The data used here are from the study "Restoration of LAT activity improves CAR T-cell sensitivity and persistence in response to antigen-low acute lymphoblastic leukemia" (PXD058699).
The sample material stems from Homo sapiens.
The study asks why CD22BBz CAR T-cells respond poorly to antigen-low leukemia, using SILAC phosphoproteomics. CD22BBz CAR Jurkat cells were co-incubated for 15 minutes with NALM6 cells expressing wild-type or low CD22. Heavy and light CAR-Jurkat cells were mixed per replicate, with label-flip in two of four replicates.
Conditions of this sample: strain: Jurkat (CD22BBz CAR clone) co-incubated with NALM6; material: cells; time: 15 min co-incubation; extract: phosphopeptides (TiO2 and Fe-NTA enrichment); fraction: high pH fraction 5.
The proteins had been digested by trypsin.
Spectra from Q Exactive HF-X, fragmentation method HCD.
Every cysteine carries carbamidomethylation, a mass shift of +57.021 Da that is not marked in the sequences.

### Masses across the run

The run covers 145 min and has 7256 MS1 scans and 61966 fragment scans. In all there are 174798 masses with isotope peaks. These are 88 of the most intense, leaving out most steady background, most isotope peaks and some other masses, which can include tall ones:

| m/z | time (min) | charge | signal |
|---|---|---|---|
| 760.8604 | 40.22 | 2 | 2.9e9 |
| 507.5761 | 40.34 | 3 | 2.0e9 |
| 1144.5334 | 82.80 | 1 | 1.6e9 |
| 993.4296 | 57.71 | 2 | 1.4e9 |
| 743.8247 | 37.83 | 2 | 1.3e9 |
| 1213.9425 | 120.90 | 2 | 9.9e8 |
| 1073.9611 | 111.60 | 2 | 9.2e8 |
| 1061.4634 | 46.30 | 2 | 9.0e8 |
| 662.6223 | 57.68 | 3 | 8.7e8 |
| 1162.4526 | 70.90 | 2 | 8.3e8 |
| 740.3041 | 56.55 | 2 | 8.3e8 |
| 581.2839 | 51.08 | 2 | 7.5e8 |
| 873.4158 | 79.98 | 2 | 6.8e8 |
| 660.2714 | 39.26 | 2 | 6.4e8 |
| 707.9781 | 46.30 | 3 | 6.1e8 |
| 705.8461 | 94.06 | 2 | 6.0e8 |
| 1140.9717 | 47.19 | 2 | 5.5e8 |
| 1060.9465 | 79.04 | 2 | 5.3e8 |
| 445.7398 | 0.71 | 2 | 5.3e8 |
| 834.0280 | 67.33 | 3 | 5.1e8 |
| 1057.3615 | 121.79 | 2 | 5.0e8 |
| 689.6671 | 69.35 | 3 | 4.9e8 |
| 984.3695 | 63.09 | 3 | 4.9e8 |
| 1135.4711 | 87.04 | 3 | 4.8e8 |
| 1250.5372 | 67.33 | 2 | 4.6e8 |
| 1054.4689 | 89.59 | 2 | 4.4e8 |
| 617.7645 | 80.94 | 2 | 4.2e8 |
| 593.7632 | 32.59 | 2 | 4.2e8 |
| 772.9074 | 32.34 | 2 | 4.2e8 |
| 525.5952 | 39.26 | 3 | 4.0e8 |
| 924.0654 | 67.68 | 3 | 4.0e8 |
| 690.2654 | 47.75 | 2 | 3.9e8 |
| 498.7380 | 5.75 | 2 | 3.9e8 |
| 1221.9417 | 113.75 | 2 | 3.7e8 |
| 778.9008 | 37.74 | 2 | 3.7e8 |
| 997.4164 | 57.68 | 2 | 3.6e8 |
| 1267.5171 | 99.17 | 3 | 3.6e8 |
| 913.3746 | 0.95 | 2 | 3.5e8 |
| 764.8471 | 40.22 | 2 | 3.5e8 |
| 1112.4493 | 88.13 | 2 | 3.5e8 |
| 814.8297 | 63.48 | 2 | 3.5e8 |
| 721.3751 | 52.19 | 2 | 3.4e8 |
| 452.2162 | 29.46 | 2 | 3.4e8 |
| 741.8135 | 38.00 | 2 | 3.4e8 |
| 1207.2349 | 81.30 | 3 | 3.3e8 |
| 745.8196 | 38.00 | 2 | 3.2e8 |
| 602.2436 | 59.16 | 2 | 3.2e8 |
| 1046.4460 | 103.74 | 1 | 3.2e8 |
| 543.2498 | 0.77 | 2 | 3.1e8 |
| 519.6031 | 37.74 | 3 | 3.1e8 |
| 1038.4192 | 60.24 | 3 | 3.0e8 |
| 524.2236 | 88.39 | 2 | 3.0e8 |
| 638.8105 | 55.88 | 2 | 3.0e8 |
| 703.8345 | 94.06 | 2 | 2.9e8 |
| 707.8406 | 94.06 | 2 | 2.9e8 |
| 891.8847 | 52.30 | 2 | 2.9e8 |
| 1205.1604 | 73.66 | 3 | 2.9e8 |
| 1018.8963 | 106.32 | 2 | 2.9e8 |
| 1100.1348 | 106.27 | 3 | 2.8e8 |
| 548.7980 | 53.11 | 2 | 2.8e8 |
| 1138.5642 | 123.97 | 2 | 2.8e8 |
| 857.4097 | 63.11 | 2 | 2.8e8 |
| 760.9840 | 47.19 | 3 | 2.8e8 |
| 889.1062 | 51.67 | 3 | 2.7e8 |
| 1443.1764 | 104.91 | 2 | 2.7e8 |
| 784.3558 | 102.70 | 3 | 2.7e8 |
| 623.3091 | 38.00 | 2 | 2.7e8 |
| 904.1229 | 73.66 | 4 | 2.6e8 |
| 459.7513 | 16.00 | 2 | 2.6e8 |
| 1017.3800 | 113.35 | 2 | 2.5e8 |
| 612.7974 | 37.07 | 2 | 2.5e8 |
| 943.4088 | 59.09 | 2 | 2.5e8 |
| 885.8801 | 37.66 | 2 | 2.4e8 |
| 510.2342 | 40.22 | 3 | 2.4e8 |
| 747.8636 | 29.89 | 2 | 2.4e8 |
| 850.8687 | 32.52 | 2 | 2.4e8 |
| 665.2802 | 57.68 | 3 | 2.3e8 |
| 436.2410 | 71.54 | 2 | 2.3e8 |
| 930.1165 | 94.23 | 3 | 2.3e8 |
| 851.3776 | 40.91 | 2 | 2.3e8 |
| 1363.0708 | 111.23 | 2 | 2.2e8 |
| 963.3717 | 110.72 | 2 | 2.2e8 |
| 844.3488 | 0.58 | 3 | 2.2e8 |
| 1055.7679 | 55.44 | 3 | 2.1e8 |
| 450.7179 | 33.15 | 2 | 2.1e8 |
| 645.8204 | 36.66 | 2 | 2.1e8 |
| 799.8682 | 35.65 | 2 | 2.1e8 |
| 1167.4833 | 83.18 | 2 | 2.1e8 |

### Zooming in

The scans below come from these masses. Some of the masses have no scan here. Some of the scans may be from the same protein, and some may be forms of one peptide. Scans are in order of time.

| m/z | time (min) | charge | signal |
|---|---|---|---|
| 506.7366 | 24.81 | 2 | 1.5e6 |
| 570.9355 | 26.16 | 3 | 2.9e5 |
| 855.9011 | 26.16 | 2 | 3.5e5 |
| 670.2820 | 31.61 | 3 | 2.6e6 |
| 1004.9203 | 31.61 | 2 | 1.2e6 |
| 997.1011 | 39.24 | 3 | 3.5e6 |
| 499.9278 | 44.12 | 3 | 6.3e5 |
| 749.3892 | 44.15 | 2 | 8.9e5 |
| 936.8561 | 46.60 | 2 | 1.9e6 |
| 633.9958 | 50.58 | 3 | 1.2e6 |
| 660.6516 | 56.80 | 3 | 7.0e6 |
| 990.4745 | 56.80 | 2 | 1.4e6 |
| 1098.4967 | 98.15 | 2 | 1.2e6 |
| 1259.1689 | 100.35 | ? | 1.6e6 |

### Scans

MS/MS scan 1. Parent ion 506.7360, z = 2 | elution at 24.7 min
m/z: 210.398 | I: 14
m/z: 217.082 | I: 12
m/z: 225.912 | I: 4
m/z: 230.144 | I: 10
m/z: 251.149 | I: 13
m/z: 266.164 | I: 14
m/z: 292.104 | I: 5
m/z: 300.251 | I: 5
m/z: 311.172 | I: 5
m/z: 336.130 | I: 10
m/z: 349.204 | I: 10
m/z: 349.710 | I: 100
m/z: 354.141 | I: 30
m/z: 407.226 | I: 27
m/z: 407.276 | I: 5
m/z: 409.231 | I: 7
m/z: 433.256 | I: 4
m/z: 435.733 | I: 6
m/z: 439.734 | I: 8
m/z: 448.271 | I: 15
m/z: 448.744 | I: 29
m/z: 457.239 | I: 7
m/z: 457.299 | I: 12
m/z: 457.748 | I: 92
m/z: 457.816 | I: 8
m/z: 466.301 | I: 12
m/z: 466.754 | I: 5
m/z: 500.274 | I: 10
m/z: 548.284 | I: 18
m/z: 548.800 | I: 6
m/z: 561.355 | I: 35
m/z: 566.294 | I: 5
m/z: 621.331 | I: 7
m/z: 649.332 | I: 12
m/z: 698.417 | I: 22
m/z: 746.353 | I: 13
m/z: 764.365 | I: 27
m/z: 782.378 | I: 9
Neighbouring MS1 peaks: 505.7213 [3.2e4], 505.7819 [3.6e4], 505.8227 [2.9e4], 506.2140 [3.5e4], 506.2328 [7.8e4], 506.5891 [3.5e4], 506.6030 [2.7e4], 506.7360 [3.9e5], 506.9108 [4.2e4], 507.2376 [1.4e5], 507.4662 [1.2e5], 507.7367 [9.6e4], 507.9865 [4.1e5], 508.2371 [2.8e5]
Annotation:
| m/z | ion |
|---|---|
| 266.164 | y2 +DK[Label:2H(4)] |
| 217.082 | b2 +TD |
| 354.141 | b3 +H |
| 448.271 | y4-H3PO4 |
| 561.355 | y5-H3PO4 |
| 698.417 | y6-H3PO4 |
| 349.710 | y6-H3PO4^2 |
| 407.226 | y7-H3PO4^2 |
| 336.130 | b3-H2O |
| 649.332 | b6-H3PO4 |
| 764.365 | b7-H3PO4 |
| 457.748 | precursor-H3PO4^2 |
| 251.149 | HL internal |
Candidates, best first:
1. TDHLS[Phospho]LDK[Label:2H(4)] - secure
Source protein: Arf-GAP with SH3 domain, ANK repeat and PH domain-containing protein 1 (ASAP1, Q9ULH1)

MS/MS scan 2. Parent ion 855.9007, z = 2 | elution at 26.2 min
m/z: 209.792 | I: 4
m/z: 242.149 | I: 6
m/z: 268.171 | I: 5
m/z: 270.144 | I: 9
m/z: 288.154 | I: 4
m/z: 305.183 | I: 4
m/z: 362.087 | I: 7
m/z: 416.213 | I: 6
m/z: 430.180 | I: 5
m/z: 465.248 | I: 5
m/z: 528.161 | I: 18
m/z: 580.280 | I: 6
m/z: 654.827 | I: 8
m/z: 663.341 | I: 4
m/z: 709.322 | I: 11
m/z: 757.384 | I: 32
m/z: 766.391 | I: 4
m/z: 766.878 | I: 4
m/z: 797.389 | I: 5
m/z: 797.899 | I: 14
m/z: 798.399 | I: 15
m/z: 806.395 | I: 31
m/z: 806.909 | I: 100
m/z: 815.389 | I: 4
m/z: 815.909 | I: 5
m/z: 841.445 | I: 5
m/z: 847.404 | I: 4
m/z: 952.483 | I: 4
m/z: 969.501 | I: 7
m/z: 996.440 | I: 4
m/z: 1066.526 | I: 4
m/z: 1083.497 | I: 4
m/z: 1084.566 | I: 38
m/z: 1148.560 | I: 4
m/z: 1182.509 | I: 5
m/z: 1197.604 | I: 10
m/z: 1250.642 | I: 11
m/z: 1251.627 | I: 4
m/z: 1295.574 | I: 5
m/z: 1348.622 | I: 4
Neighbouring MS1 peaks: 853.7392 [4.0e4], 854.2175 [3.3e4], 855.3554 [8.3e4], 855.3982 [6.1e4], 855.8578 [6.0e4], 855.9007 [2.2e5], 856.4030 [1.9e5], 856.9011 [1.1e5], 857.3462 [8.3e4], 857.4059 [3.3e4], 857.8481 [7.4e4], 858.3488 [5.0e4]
Annotation:
| m/z | ion |
|---|---|
| 268.171 | y2 +SR[Label:13C(6)] |
| 1182.509 | y9 |
| 1295.574 | y10 +L |
| 288.154 | b3 +SSL |
| 416.213 | b4 +Q |
| 1148.560 | b10 |
| 465.248 | y4-H3PO4 |
| 580.280 | y5-H3PO4 |
| 709.322 | y6-H3PO4 |
| 841.445 | y7-H3PO4 |
| 969.501 | y8-H3PO4 |
| 1197.604 | y10-H3PO4 |
| 663.341 | y11-H3PO4^2 |
| 270.144 | b3-H2O |
| 806.909 | precursor-H3PO4^2 |
| 847.404 | precursor-NH3^2 |
| 242.149 | LQ internal |
Candidates, best first:
1. SSLQLDQK[Label:2H(4)]EDS[Phospho]QSR[Label:13C(6)] - probable
2. SSLQLDQK[Label:2H(4)]EDSQS[Phospho]R[Label:13C(6)] - outside chance
Too few site-determining ions to place the modification firmly.
Source protein: Arf-GAP with SH3 domain, ANK repeat and PH domain-containing protein 1 (ASAP1, Q9ULH1)

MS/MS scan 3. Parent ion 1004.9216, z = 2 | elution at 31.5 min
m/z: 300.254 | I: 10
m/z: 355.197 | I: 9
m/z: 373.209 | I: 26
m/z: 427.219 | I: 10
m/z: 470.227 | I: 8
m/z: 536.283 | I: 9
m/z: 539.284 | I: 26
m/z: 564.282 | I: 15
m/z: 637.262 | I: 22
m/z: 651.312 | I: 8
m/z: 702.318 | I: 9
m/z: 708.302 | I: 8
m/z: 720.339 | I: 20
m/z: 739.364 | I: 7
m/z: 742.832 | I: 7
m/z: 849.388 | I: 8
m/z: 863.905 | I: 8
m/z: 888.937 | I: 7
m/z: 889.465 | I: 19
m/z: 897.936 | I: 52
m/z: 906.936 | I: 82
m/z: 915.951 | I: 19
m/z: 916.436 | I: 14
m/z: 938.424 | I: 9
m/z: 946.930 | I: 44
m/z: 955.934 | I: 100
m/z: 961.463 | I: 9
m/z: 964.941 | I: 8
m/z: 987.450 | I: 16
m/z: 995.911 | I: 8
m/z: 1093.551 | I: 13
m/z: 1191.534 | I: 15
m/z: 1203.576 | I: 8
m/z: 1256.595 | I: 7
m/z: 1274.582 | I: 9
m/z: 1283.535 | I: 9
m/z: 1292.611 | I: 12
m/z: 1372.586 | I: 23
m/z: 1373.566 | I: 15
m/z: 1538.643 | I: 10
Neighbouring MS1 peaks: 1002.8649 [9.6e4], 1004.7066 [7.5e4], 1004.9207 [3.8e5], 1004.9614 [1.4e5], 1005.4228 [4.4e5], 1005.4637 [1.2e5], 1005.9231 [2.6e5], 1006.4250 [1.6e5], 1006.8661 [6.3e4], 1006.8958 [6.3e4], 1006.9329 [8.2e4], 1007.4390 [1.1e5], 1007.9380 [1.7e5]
Annotation:
| m/z | ion |
|---|---|
| 373.209 | y3 +PEK |
| 637.262 | y5 +PS[Phospho] |
| 708.302 | y6 +A |
| 1191.534 | y10 |
| 427.219 | b4 |
| 564.282 | b5 +H |
| 651.312 | b6 +S |
| 1372.586 | b12 |
| 355.197 | y3-H2O |
| 539.284 | y5-H3PO4 |
| 739.364 | y7-H3PO4 |
| 1093.551 | y10-H3PO4 |
| 742.832 | y13-H3PO4^2 |
| 720.339 | b7-H3PO4 |
| 1203.576 | b11-H3PO4 |
| 1283.535 | b11-H2O |
| 1538.643 | b14-H3PO4 |
| 536.283 | a5 |
| 955.934 | precursor-H3PO4^2 |
| 995.911 | precursor-H2O^2 |
Candidates, best first:
1. SPLEHSS[Phospho]PEKEAPS[Phospho]PEK - secure
Source protein: Unconventional myosin-IXb (MYO9B, Q13459)

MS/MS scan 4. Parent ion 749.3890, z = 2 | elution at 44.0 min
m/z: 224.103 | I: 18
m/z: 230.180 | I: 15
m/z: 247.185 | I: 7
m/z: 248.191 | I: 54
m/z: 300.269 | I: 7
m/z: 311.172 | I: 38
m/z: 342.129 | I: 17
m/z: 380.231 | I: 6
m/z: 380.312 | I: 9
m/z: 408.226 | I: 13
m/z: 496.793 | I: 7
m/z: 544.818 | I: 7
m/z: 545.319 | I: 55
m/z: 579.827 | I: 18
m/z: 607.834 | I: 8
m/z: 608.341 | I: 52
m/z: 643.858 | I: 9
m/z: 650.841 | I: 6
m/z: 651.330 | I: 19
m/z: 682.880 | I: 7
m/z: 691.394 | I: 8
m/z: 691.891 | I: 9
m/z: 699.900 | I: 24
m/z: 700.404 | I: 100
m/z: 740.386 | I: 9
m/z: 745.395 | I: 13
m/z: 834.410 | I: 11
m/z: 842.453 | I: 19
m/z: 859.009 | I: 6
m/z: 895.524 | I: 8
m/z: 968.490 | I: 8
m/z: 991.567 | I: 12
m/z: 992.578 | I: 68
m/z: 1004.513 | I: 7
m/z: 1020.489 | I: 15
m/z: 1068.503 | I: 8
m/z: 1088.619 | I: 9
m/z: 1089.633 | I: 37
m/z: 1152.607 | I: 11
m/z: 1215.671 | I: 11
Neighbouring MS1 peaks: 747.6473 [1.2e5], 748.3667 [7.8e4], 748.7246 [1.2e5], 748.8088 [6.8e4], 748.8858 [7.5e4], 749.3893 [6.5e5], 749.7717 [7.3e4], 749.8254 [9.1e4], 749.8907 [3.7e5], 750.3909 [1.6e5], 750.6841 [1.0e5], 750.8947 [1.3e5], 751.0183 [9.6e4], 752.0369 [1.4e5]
Annotation:
| m/z | ion |
|---|---|
| 248.191 | y2 +PK[Label:2H(4)] |
| 380.312 | y3 +K[Label:2H(4)] |
| 895.524 | y8 |
| 992.578 | y9 +P |
| 496.793 | y9^2 |
| 1089.633 | y10 +P |
| 545.319 | y10^2 |
| 230.180 | y2-H2O |
| 579.827 | y11-H3PO4^2 |
| 1215.671 | y12-H3PO4 |
| 608.341 | y12-H3PO4^2 |
| 643.858 | y13-H3PO4^2 |
| 311.172 | b4-H3PO4 |
| 408.226 | b5-H3PO4 |
| 834.410 | b10-H3PO4 |
| 1020.489 | b11-H3PO4 |
| 1152.607 | b12-H3PO4 |
| 700.404 | precursor-H3PO4^2 |
| 740.386 | precursor-H2O^2 |
Candidates, best first:
1. LAGS[Phospho]PPGSGQWK[Label:2H(4)]PK[Label:2H(4)] - secure
Source protein: Taperin (TPRN, Q4KMQ1)

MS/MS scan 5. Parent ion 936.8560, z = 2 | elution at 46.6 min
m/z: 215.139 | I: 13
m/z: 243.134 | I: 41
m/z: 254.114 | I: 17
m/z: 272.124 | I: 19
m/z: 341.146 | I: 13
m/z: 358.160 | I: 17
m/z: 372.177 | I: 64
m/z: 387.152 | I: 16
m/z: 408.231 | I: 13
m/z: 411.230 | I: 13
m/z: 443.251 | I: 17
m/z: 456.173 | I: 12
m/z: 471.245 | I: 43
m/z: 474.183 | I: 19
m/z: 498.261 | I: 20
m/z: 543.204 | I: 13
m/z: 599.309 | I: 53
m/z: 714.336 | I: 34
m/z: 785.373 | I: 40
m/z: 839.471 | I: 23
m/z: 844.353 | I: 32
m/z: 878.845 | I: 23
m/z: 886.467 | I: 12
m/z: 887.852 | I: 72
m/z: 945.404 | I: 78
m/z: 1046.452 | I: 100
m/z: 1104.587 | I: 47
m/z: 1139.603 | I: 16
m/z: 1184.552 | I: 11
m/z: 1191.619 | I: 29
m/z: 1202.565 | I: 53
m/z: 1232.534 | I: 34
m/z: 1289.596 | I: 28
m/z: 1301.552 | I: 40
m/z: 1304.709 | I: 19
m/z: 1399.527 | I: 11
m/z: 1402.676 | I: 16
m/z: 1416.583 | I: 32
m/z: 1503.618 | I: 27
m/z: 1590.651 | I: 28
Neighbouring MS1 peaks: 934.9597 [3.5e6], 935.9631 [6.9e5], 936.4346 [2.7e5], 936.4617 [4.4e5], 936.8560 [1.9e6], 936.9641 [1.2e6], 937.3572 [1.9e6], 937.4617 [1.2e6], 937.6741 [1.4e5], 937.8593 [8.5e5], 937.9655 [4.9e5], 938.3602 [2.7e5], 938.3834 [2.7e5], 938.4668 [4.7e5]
Annotation:
| m/z | ion |
|---|---|
| 411.230 | y3 +TER[Label:13C(6)] |
| 498.261 | y4 +S |
| 599.309 | y5 +T |
| 714.336 | y6 +D |
| 785.373 | y7 +A |
| 945.404 | y8 +C |
| 1046.452 | y9 +T |
| 1232.534 | y10 +W |
| 1399.527 | y11 +S[Phospho] |
| 272.124 | b3 +SPS |
| 474.183 | b5 +SD |
| 1301.552 | y11-H3PO4 |
| 1416.583 | y12-H3PO4 |
| 1503.618 | y13-H3PO4 |
| 1590.651 | y14-H3PO4 |
| 844.353 | y15-H3PO4^2 |
| 254.114 | b3-H2O |
| 341.146 | b4-H2O |
| 456.173 | b5-H2O |
| 543.204 | b6-H3PO4 |
| 387.152 | PSSD internal |
Candidates, best first:
1. SPSSDS[Phospho]WTCADTSTER[Label:13C(6)] - secure
Source protein: ADP-ribosylation factor GTPase-activating protein 1 (ARFGAP1, Q8N6T3)

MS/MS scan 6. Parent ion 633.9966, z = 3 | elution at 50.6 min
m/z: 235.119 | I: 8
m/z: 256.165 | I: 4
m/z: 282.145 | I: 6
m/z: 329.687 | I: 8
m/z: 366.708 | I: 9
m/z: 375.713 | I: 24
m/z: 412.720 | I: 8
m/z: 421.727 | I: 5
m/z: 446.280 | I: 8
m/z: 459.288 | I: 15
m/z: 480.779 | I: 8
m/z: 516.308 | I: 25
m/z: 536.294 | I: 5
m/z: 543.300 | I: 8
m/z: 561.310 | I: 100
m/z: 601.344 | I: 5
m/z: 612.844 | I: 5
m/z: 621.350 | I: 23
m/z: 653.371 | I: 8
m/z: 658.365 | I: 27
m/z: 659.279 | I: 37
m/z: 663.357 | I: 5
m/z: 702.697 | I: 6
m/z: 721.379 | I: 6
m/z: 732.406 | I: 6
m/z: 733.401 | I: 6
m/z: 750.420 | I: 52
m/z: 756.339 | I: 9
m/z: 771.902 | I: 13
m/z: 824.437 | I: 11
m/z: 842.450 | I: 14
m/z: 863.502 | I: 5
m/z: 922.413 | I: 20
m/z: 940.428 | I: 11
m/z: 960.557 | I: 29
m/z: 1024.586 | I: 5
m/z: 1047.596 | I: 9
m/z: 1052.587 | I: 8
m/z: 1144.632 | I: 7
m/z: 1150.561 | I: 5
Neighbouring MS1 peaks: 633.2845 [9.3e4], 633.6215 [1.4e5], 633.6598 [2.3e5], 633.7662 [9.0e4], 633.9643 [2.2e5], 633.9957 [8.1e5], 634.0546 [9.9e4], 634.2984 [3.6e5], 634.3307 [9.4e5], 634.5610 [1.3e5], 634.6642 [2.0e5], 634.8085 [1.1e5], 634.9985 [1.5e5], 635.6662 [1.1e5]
Annotation:
| m/z | ion |
|---|---|
| 459.288 | y4 |
| 516.308 | y5 +G |
| 653.371 | y6 +H |
| 750.420 | y7 +P |
| 375.713 | y7^2 |
| 863.502 | y8 +L |
| 960.557 | y9 +P |
| 480.779 | y9^2 |
| 1047.596 | y10 +S |
| 1144.632 | y11 +P |
| 621.350 | y12^2 +P |
| 659.279 | b5 |
| 756.339 | b6 +P |
| 940.428 | b8 +PS |
| 1150.561 | b10 +PL |
| 733.401 | y7-NH3 |
| 612.844 | y12-NH3^2 |
| 446.280 | b4-H3PO4 |
| 561.310 | b5-H3PO4 |
| 658.365 | b6-H3PO4 |
| 329.687 | b6-H3PO4^2 |
| 842.450 | b8-H3PO4 |
| 922.413 | b8-H2O |
| 421.727 | b8-H3PO4^2 |
| 1052.587 | b10-H3PO4 |
| 601.344 | precursor-H3PO4^3 |
| 235.119 | PH internal |
| 282.145 | PPS internal |
Candidates, best first:
1. R[Label:13C(6)]TLS[Phospho]DPPSPLPHGPPNK[Label:2H(4)] - favoured
2. R[Label:13C(6)]T[Phospho]LSDPPSPLPHGPPNK[Label:2H(4)] - outside chance
Too few site-determining ions to place the modification firmly.
Source protein: Arf-GAP with SH3 domain, ANK repeat and PH domain-containing protein 1 (ASAP1, Q9ULH1)

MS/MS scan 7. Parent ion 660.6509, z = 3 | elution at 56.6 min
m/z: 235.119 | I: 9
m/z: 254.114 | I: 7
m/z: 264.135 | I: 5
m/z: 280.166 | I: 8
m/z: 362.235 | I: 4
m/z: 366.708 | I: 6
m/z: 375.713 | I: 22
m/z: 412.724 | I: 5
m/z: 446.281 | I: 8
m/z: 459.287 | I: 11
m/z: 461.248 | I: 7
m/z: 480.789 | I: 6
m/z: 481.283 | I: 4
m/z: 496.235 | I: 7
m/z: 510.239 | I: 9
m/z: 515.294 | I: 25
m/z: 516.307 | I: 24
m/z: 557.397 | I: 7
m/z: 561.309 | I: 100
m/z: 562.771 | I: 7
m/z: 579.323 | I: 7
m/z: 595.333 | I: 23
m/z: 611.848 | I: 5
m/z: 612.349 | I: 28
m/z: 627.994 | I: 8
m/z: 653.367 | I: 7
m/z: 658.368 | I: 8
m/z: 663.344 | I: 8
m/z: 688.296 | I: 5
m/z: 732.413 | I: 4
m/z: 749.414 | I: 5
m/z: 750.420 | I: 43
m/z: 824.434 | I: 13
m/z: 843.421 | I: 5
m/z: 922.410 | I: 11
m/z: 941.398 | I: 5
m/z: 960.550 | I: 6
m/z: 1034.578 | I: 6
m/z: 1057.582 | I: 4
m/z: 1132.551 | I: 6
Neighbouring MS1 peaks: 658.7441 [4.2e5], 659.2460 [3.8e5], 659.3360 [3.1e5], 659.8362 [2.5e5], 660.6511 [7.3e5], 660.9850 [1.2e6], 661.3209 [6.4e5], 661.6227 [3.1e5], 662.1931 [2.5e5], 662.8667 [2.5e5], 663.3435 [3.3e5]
Annotation:
| m/z | ion |
|---|---|
| 362.235 | y3 +PNK[Label:2H(4)] |
| 459.287 | y4 +P |
| 516.307 | y5 +G |
| 653.367 | y6 +H |
| 750.420 | y7 +P |
| 375.713 | y7^2 |
| 960.550 | y9 +PL |
| 515.294 | y10-H3PO4^2 |
| 612.349 | y12-H3PO4^2 |
| 446.281 | b4-H3PO4 |
| 561.309 | b5-H3PO4 |
| 658.368 | b6-H3PO4 |
| 922.410 | b8-H3PO4 |
| 510.239 | b9-H3PO4^2 |
| 1132.551 | b10-H3PO4 |
| 627.994 | precursor-H3PO4^3 |
| 235.119 | PH internal |
Candidates, best first:
1. R[Label:13C(6)]TLS[Phospho]DPPS[Phospho]PLPHGPPNK[Label:2H(4)] - probable
2. R[Label:13C(6)]T[Phospho]LSDPPS[Phospho]PLPHGPPNK[Label:2H(4)] - outside chance
Too few site-determining ions to place the modification firmly.
Source protein: Arf-GAP with SH3 domain, ANK repeat and PH domain-containing protein 1 (ASAP1, Q9ULH1)

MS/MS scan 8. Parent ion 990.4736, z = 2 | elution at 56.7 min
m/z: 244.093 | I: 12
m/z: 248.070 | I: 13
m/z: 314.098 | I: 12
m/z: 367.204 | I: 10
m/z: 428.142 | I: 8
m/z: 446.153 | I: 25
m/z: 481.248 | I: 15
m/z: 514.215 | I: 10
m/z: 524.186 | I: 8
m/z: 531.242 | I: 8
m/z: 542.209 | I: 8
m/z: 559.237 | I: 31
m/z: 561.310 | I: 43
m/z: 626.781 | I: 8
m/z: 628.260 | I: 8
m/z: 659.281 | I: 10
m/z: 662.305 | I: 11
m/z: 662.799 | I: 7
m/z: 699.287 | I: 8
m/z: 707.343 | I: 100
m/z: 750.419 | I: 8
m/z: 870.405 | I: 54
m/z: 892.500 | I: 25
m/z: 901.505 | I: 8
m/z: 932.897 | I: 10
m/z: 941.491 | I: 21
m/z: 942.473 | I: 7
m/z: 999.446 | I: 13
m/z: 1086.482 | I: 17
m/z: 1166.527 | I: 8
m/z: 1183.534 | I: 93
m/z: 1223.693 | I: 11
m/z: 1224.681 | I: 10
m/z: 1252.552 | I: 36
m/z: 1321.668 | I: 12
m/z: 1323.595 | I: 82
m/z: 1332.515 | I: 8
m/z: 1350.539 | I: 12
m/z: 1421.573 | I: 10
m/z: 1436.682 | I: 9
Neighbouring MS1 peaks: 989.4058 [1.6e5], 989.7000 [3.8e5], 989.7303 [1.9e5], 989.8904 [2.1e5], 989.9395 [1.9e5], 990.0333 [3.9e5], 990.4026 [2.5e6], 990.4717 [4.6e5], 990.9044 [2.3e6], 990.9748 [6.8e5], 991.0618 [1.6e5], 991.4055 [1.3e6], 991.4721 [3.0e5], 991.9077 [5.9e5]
Annotation:
| m/z | ion |
|---|---|
| 750.419 | y7 |
| 1321.668 | y12 |
| 1436.682 | y13 +D |
| 659.281 | b5 |
| 1223.693 | y12-H3PO4 |
| 561.310 | b5-H3PO4 |
| 941.491 | precursor-H3PO4^2 |
Candidates, best first:
1. R[Label:13C(6)]TLS[Phospho]DPPS[Phospho]PLPHGPPNK[Label:2H(4)] - outside chance
2. R[Label:13C(6)]T[Phospho]LSDPPS[Phospho]PLPHGPPNK[Label:2H(4)] - outside chance
Too few site-determining ions to place the modification firmly.
Source protein: Arf-GAP with SH3 domain, ANK repeat and PH domain-containing protein 1 (ASAP1, Q9ULH1), if the peptide is right

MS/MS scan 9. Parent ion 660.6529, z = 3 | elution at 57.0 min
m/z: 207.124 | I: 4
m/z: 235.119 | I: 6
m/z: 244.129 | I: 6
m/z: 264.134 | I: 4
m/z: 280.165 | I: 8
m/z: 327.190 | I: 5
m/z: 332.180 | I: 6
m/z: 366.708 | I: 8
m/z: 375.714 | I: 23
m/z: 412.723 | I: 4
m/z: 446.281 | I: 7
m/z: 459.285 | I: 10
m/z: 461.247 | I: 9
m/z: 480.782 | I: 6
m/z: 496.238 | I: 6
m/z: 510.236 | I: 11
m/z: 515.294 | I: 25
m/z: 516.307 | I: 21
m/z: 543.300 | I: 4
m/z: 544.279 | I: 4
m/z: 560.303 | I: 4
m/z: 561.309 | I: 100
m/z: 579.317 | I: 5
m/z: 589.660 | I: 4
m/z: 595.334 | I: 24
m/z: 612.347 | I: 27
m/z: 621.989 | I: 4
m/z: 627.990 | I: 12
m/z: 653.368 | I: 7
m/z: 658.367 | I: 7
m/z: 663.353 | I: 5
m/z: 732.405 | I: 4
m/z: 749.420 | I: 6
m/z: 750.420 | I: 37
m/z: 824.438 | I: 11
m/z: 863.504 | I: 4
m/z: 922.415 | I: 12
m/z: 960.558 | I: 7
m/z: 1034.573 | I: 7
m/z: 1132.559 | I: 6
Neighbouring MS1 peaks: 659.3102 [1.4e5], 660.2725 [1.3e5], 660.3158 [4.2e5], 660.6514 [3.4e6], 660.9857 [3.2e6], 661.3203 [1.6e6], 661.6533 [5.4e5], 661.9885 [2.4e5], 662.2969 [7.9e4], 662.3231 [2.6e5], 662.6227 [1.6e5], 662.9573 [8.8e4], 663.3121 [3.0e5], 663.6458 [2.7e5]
Same precursor as scan 7 and at about the same time. Shared peaks include scan 7's y4, y5, y6, y7, y7^2 and y9.
Annotation:
| m/z | ion |
|---|---|
| 459.285 | y4 |
| 516.307 | y5 +G |
| 653.368 | y6 +H |
| 327.190 | y6^2 |
| 750.420 | y7 +P |
| 375.714 | y7^2 |
| 863.504 | y8 +L |
| 960.558 | y9 +P |
| 480.782 | y9^2 |
| 515.294 | y10-H3PO4^2 |
| 612.347 | y12-H3PO4^2 |
| 446.281 | b4-H3PO4 |
| 561.309 | b5-H3PO4 |
| 658.367 | b6-H3PO4 |
| 922.415 | b8-H3PO4 |
| 510.236 | b9-H3PO4^2 |
| 1132.559 | b10-H3PO4 |
| 627.990 | precursor-H3PO4^3 |
| 207.124 | PH-CO internal |
| 235.119 | PH internal |
Candidates, best first:
1. R[Label:13C(6)]TLS[Phospho]DPPS[Phospho]PLPHGPPNK[Label:2H(4)] - probable
2. R[Label:13C(6)]T[Phospho]LSDPPS[Phospho]PLPHGPPNK[Label:2H(4)] - outside chance
Too few site-determining ions to place the modification firmly.
Source protein: Arf-GAP with SH3 domain, ANK repeat and PH domain-containing protein 1 (ASAP1, Q9ULH1)

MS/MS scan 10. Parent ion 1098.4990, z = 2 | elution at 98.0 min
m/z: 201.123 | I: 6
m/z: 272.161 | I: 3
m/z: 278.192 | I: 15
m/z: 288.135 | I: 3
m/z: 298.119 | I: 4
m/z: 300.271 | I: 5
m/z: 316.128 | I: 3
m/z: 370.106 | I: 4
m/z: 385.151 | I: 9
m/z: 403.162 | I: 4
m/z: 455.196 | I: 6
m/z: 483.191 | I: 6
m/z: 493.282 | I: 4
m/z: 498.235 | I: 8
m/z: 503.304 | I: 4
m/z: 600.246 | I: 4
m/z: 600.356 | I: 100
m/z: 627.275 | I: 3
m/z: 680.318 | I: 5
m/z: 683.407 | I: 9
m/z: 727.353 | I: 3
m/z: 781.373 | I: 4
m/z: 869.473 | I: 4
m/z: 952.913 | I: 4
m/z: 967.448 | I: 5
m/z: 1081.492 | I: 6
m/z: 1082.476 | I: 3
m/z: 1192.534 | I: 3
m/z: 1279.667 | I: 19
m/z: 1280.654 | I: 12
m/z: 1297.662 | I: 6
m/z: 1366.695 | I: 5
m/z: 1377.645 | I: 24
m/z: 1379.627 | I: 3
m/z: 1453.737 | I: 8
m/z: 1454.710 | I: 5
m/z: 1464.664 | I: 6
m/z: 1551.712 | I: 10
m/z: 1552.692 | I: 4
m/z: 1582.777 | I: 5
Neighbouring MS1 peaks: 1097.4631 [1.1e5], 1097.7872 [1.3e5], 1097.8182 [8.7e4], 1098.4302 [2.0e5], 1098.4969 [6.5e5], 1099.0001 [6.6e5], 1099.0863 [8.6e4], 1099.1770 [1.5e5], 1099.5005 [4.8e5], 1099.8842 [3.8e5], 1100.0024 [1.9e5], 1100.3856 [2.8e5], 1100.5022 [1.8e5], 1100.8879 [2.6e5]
Annotation:
| m/z | ion |
|---|---|
| 278.192 | y2 +PR[Label:13C(6)] |
| 503.304 | y4 +PQ |
| 600.356 | y5 +P |
| 781.373 | y6 +T[Phospho] |
| 967.448 | y7 +W |
| 1081.492 | y8 +N |
| 1377.645 | y11 +PAQ |
| 1464.664 | y12 +S |
| 1551.712 | y13 +S |
| 316.128 | b2 +EW |
| 403.162 | b3 +S |
| 869.473 | y7-H3PO4 |
| 1192.534 | y9-NH3 |
| 1279.667 | y11-H3PO4 |
| 680.318 | y11-H2O^2 |
| 1366.695 | y12-H3PO4 |
| 1453.737 | y13-H3PO4 |
| 1582.777 | y14-H3PO4 |
| 298.119 | b2-H2O |
| 385.151 | b3-H2O |
| 498.235 | b4-H2O |
| 627.275 | b5-H2O |
| 288.135 | a2 |
| 201.123 | SL internal |
Candidates, best first:
1. EWSLESSPAQNWT[Phospho]PPQPR[Label:13C(6)] - secure
Source protein: ADP-ribosylation factor GTPase-activating protein 1 (ARFGAP1, Q8N6T3)

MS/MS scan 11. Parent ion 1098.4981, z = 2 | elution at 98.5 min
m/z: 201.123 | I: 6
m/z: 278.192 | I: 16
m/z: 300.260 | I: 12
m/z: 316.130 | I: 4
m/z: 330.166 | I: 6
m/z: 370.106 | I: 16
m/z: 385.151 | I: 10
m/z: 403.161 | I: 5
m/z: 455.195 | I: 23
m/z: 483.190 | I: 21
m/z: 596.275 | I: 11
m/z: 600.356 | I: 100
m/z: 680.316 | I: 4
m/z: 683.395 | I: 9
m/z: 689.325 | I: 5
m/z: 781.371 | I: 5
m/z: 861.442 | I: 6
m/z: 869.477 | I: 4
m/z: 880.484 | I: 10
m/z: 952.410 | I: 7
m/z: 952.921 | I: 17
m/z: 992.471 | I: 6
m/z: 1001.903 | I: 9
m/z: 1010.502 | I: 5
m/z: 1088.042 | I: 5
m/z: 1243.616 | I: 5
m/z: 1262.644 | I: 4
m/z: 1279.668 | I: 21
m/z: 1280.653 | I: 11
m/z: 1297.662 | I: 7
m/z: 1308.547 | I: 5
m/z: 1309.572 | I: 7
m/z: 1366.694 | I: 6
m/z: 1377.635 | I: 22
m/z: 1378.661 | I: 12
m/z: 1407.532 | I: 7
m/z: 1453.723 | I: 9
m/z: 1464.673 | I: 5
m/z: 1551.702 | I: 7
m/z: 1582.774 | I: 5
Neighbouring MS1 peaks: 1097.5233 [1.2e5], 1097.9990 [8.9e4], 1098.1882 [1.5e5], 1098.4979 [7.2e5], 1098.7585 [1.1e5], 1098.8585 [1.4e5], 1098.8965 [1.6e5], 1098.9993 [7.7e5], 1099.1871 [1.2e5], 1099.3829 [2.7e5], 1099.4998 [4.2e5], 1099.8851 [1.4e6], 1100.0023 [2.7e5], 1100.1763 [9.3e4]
Same precursor as scan 10 and at about the same time. Shared peaks include that scan's b2, b3, y2, y5, y6, y11, y12 and y13.
Annotation:
| m/z | ion |
|---|---|
| 278.192 | y2 +PR[Label:13C(6)] |
| 600.356 | y5 +PPQ |
| 781.371 | y6 +T[Phospho] |
| 1377.635 | y11 |
| 689.325 | y11^2 |
| 1464.673 | y12 +S |
| 1551.702 | y13 +S |
| 316.130 | b2 +EW |
| 403.161 | b3 +S |
| 683.395 | y6-H3PO4 |
| 869.477 | y7-H3PO4 |
| 596.275 | y9-H2O^2 |
| 1279.668 | y11-H3PO4 |
| 680.316 | y11-H2O^2 |
| 1366.694 | y12-H3PO4 |
| 1453.723 | y13-H3PO4 |
| 1582.774 | y14-H3PO4 |
| 385.151 | b3-H2O |
| 201.123 | SL internal |
| 330.166 | SLE internal |
Candidates, best first:
1. EWSLESSPAQNWT[Phospho]PPQPR[Label:13C(6)] - secure
Source protein: ADP-ribosylation factor GTPase-activating protein 1 (ARFGAP1, Q8N6T3)

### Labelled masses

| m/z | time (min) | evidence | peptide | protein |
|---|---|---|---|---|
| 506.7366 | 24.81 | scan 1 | TDHLS[Phospho]LDK[Label:2H(4)] | ASAP1 |
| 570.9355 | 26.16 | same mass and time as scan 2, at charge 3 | SSLQLDQK[Label:2H(4)]EDS[Phospho]QSR[Label:13C(6)] (site uncertain) | ASAP1 |
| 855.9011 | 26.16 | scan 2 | SSLQLDQK[Label:2H(4)]EDS[Phospho]QSR[Label:13C(6)] (site uncertain) | ASAP1 |
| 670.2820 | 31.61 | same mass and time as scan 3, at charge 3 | SPLEHSS[Phospho]PEKEAPS[Phospho]PEK | MYO9B |
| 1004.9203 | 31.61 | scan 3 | SPLEHSS[Phospho]PEKEAPS[Phospho]PEK | MYO9B |
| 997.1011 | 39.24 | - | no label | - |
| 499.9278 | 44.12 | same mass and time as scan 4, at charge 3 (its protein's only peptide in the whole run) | LAGS[Phospho]PPGSGQWK[Label:2H(4)]PK[Label:2H(4)] | TPRN (rests on one peptide) |
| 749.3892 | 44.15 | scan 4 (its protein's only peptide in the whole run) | LAGS[Phospho]PPGSGQWK[Label:2H(4)]PK[Label:2H(4)] | TPRN (rests on one peptide) |
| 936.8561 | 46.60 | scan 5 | SPSSDS[Phospho]WTCADTSTER[Label:13C(6)] | ARFGAP1 |
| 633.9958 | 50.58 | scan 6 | R[Label:13C(6)]TLS[Phospho]DPPSPLPHGPPNK[Label:2H(4)] (site uncertain) | ASAP1 |
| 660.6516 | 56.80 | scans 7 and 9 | R[Label:13C(6)]TLS[Phospho]DPPS[Phospho]PLPHGPPNK[Label:2H(4)] (site uncertain) | ASAP1 |
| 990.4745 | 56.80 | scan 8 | R[Label:13C(6)]TLS[Phospho]DPPS[Phospho]PLPHGPPNK[Label:2H(4)] (only a guess) | ASAP1, if the peptide is right |
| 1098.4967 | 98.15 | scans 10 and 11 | EWSLESSPAQNWT[Phospho]PPQPR[Label:13C(6)] | ARFGAP1 |
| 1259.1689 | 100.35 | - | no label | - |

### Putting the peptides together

- Scans 1, 2, 6, 7 and 9: 3 peptides of Arf-GAP with SH3 domain, ANK repeat and PH domain-containing protein 1 (ASAP1, Q9ULH1). These scans cover residues 295-308, 836-852 and 906-913 of its 1129 residues. Scan 8 may belong here too.
- Scans 5, 10 and 11: 2 peptides of ADP-ribosylation factor GTPase-activating protein 1 (ARFGAP1, Q8N6T3). These scans cover residues 123-140 and 343-358 of its 406 residues.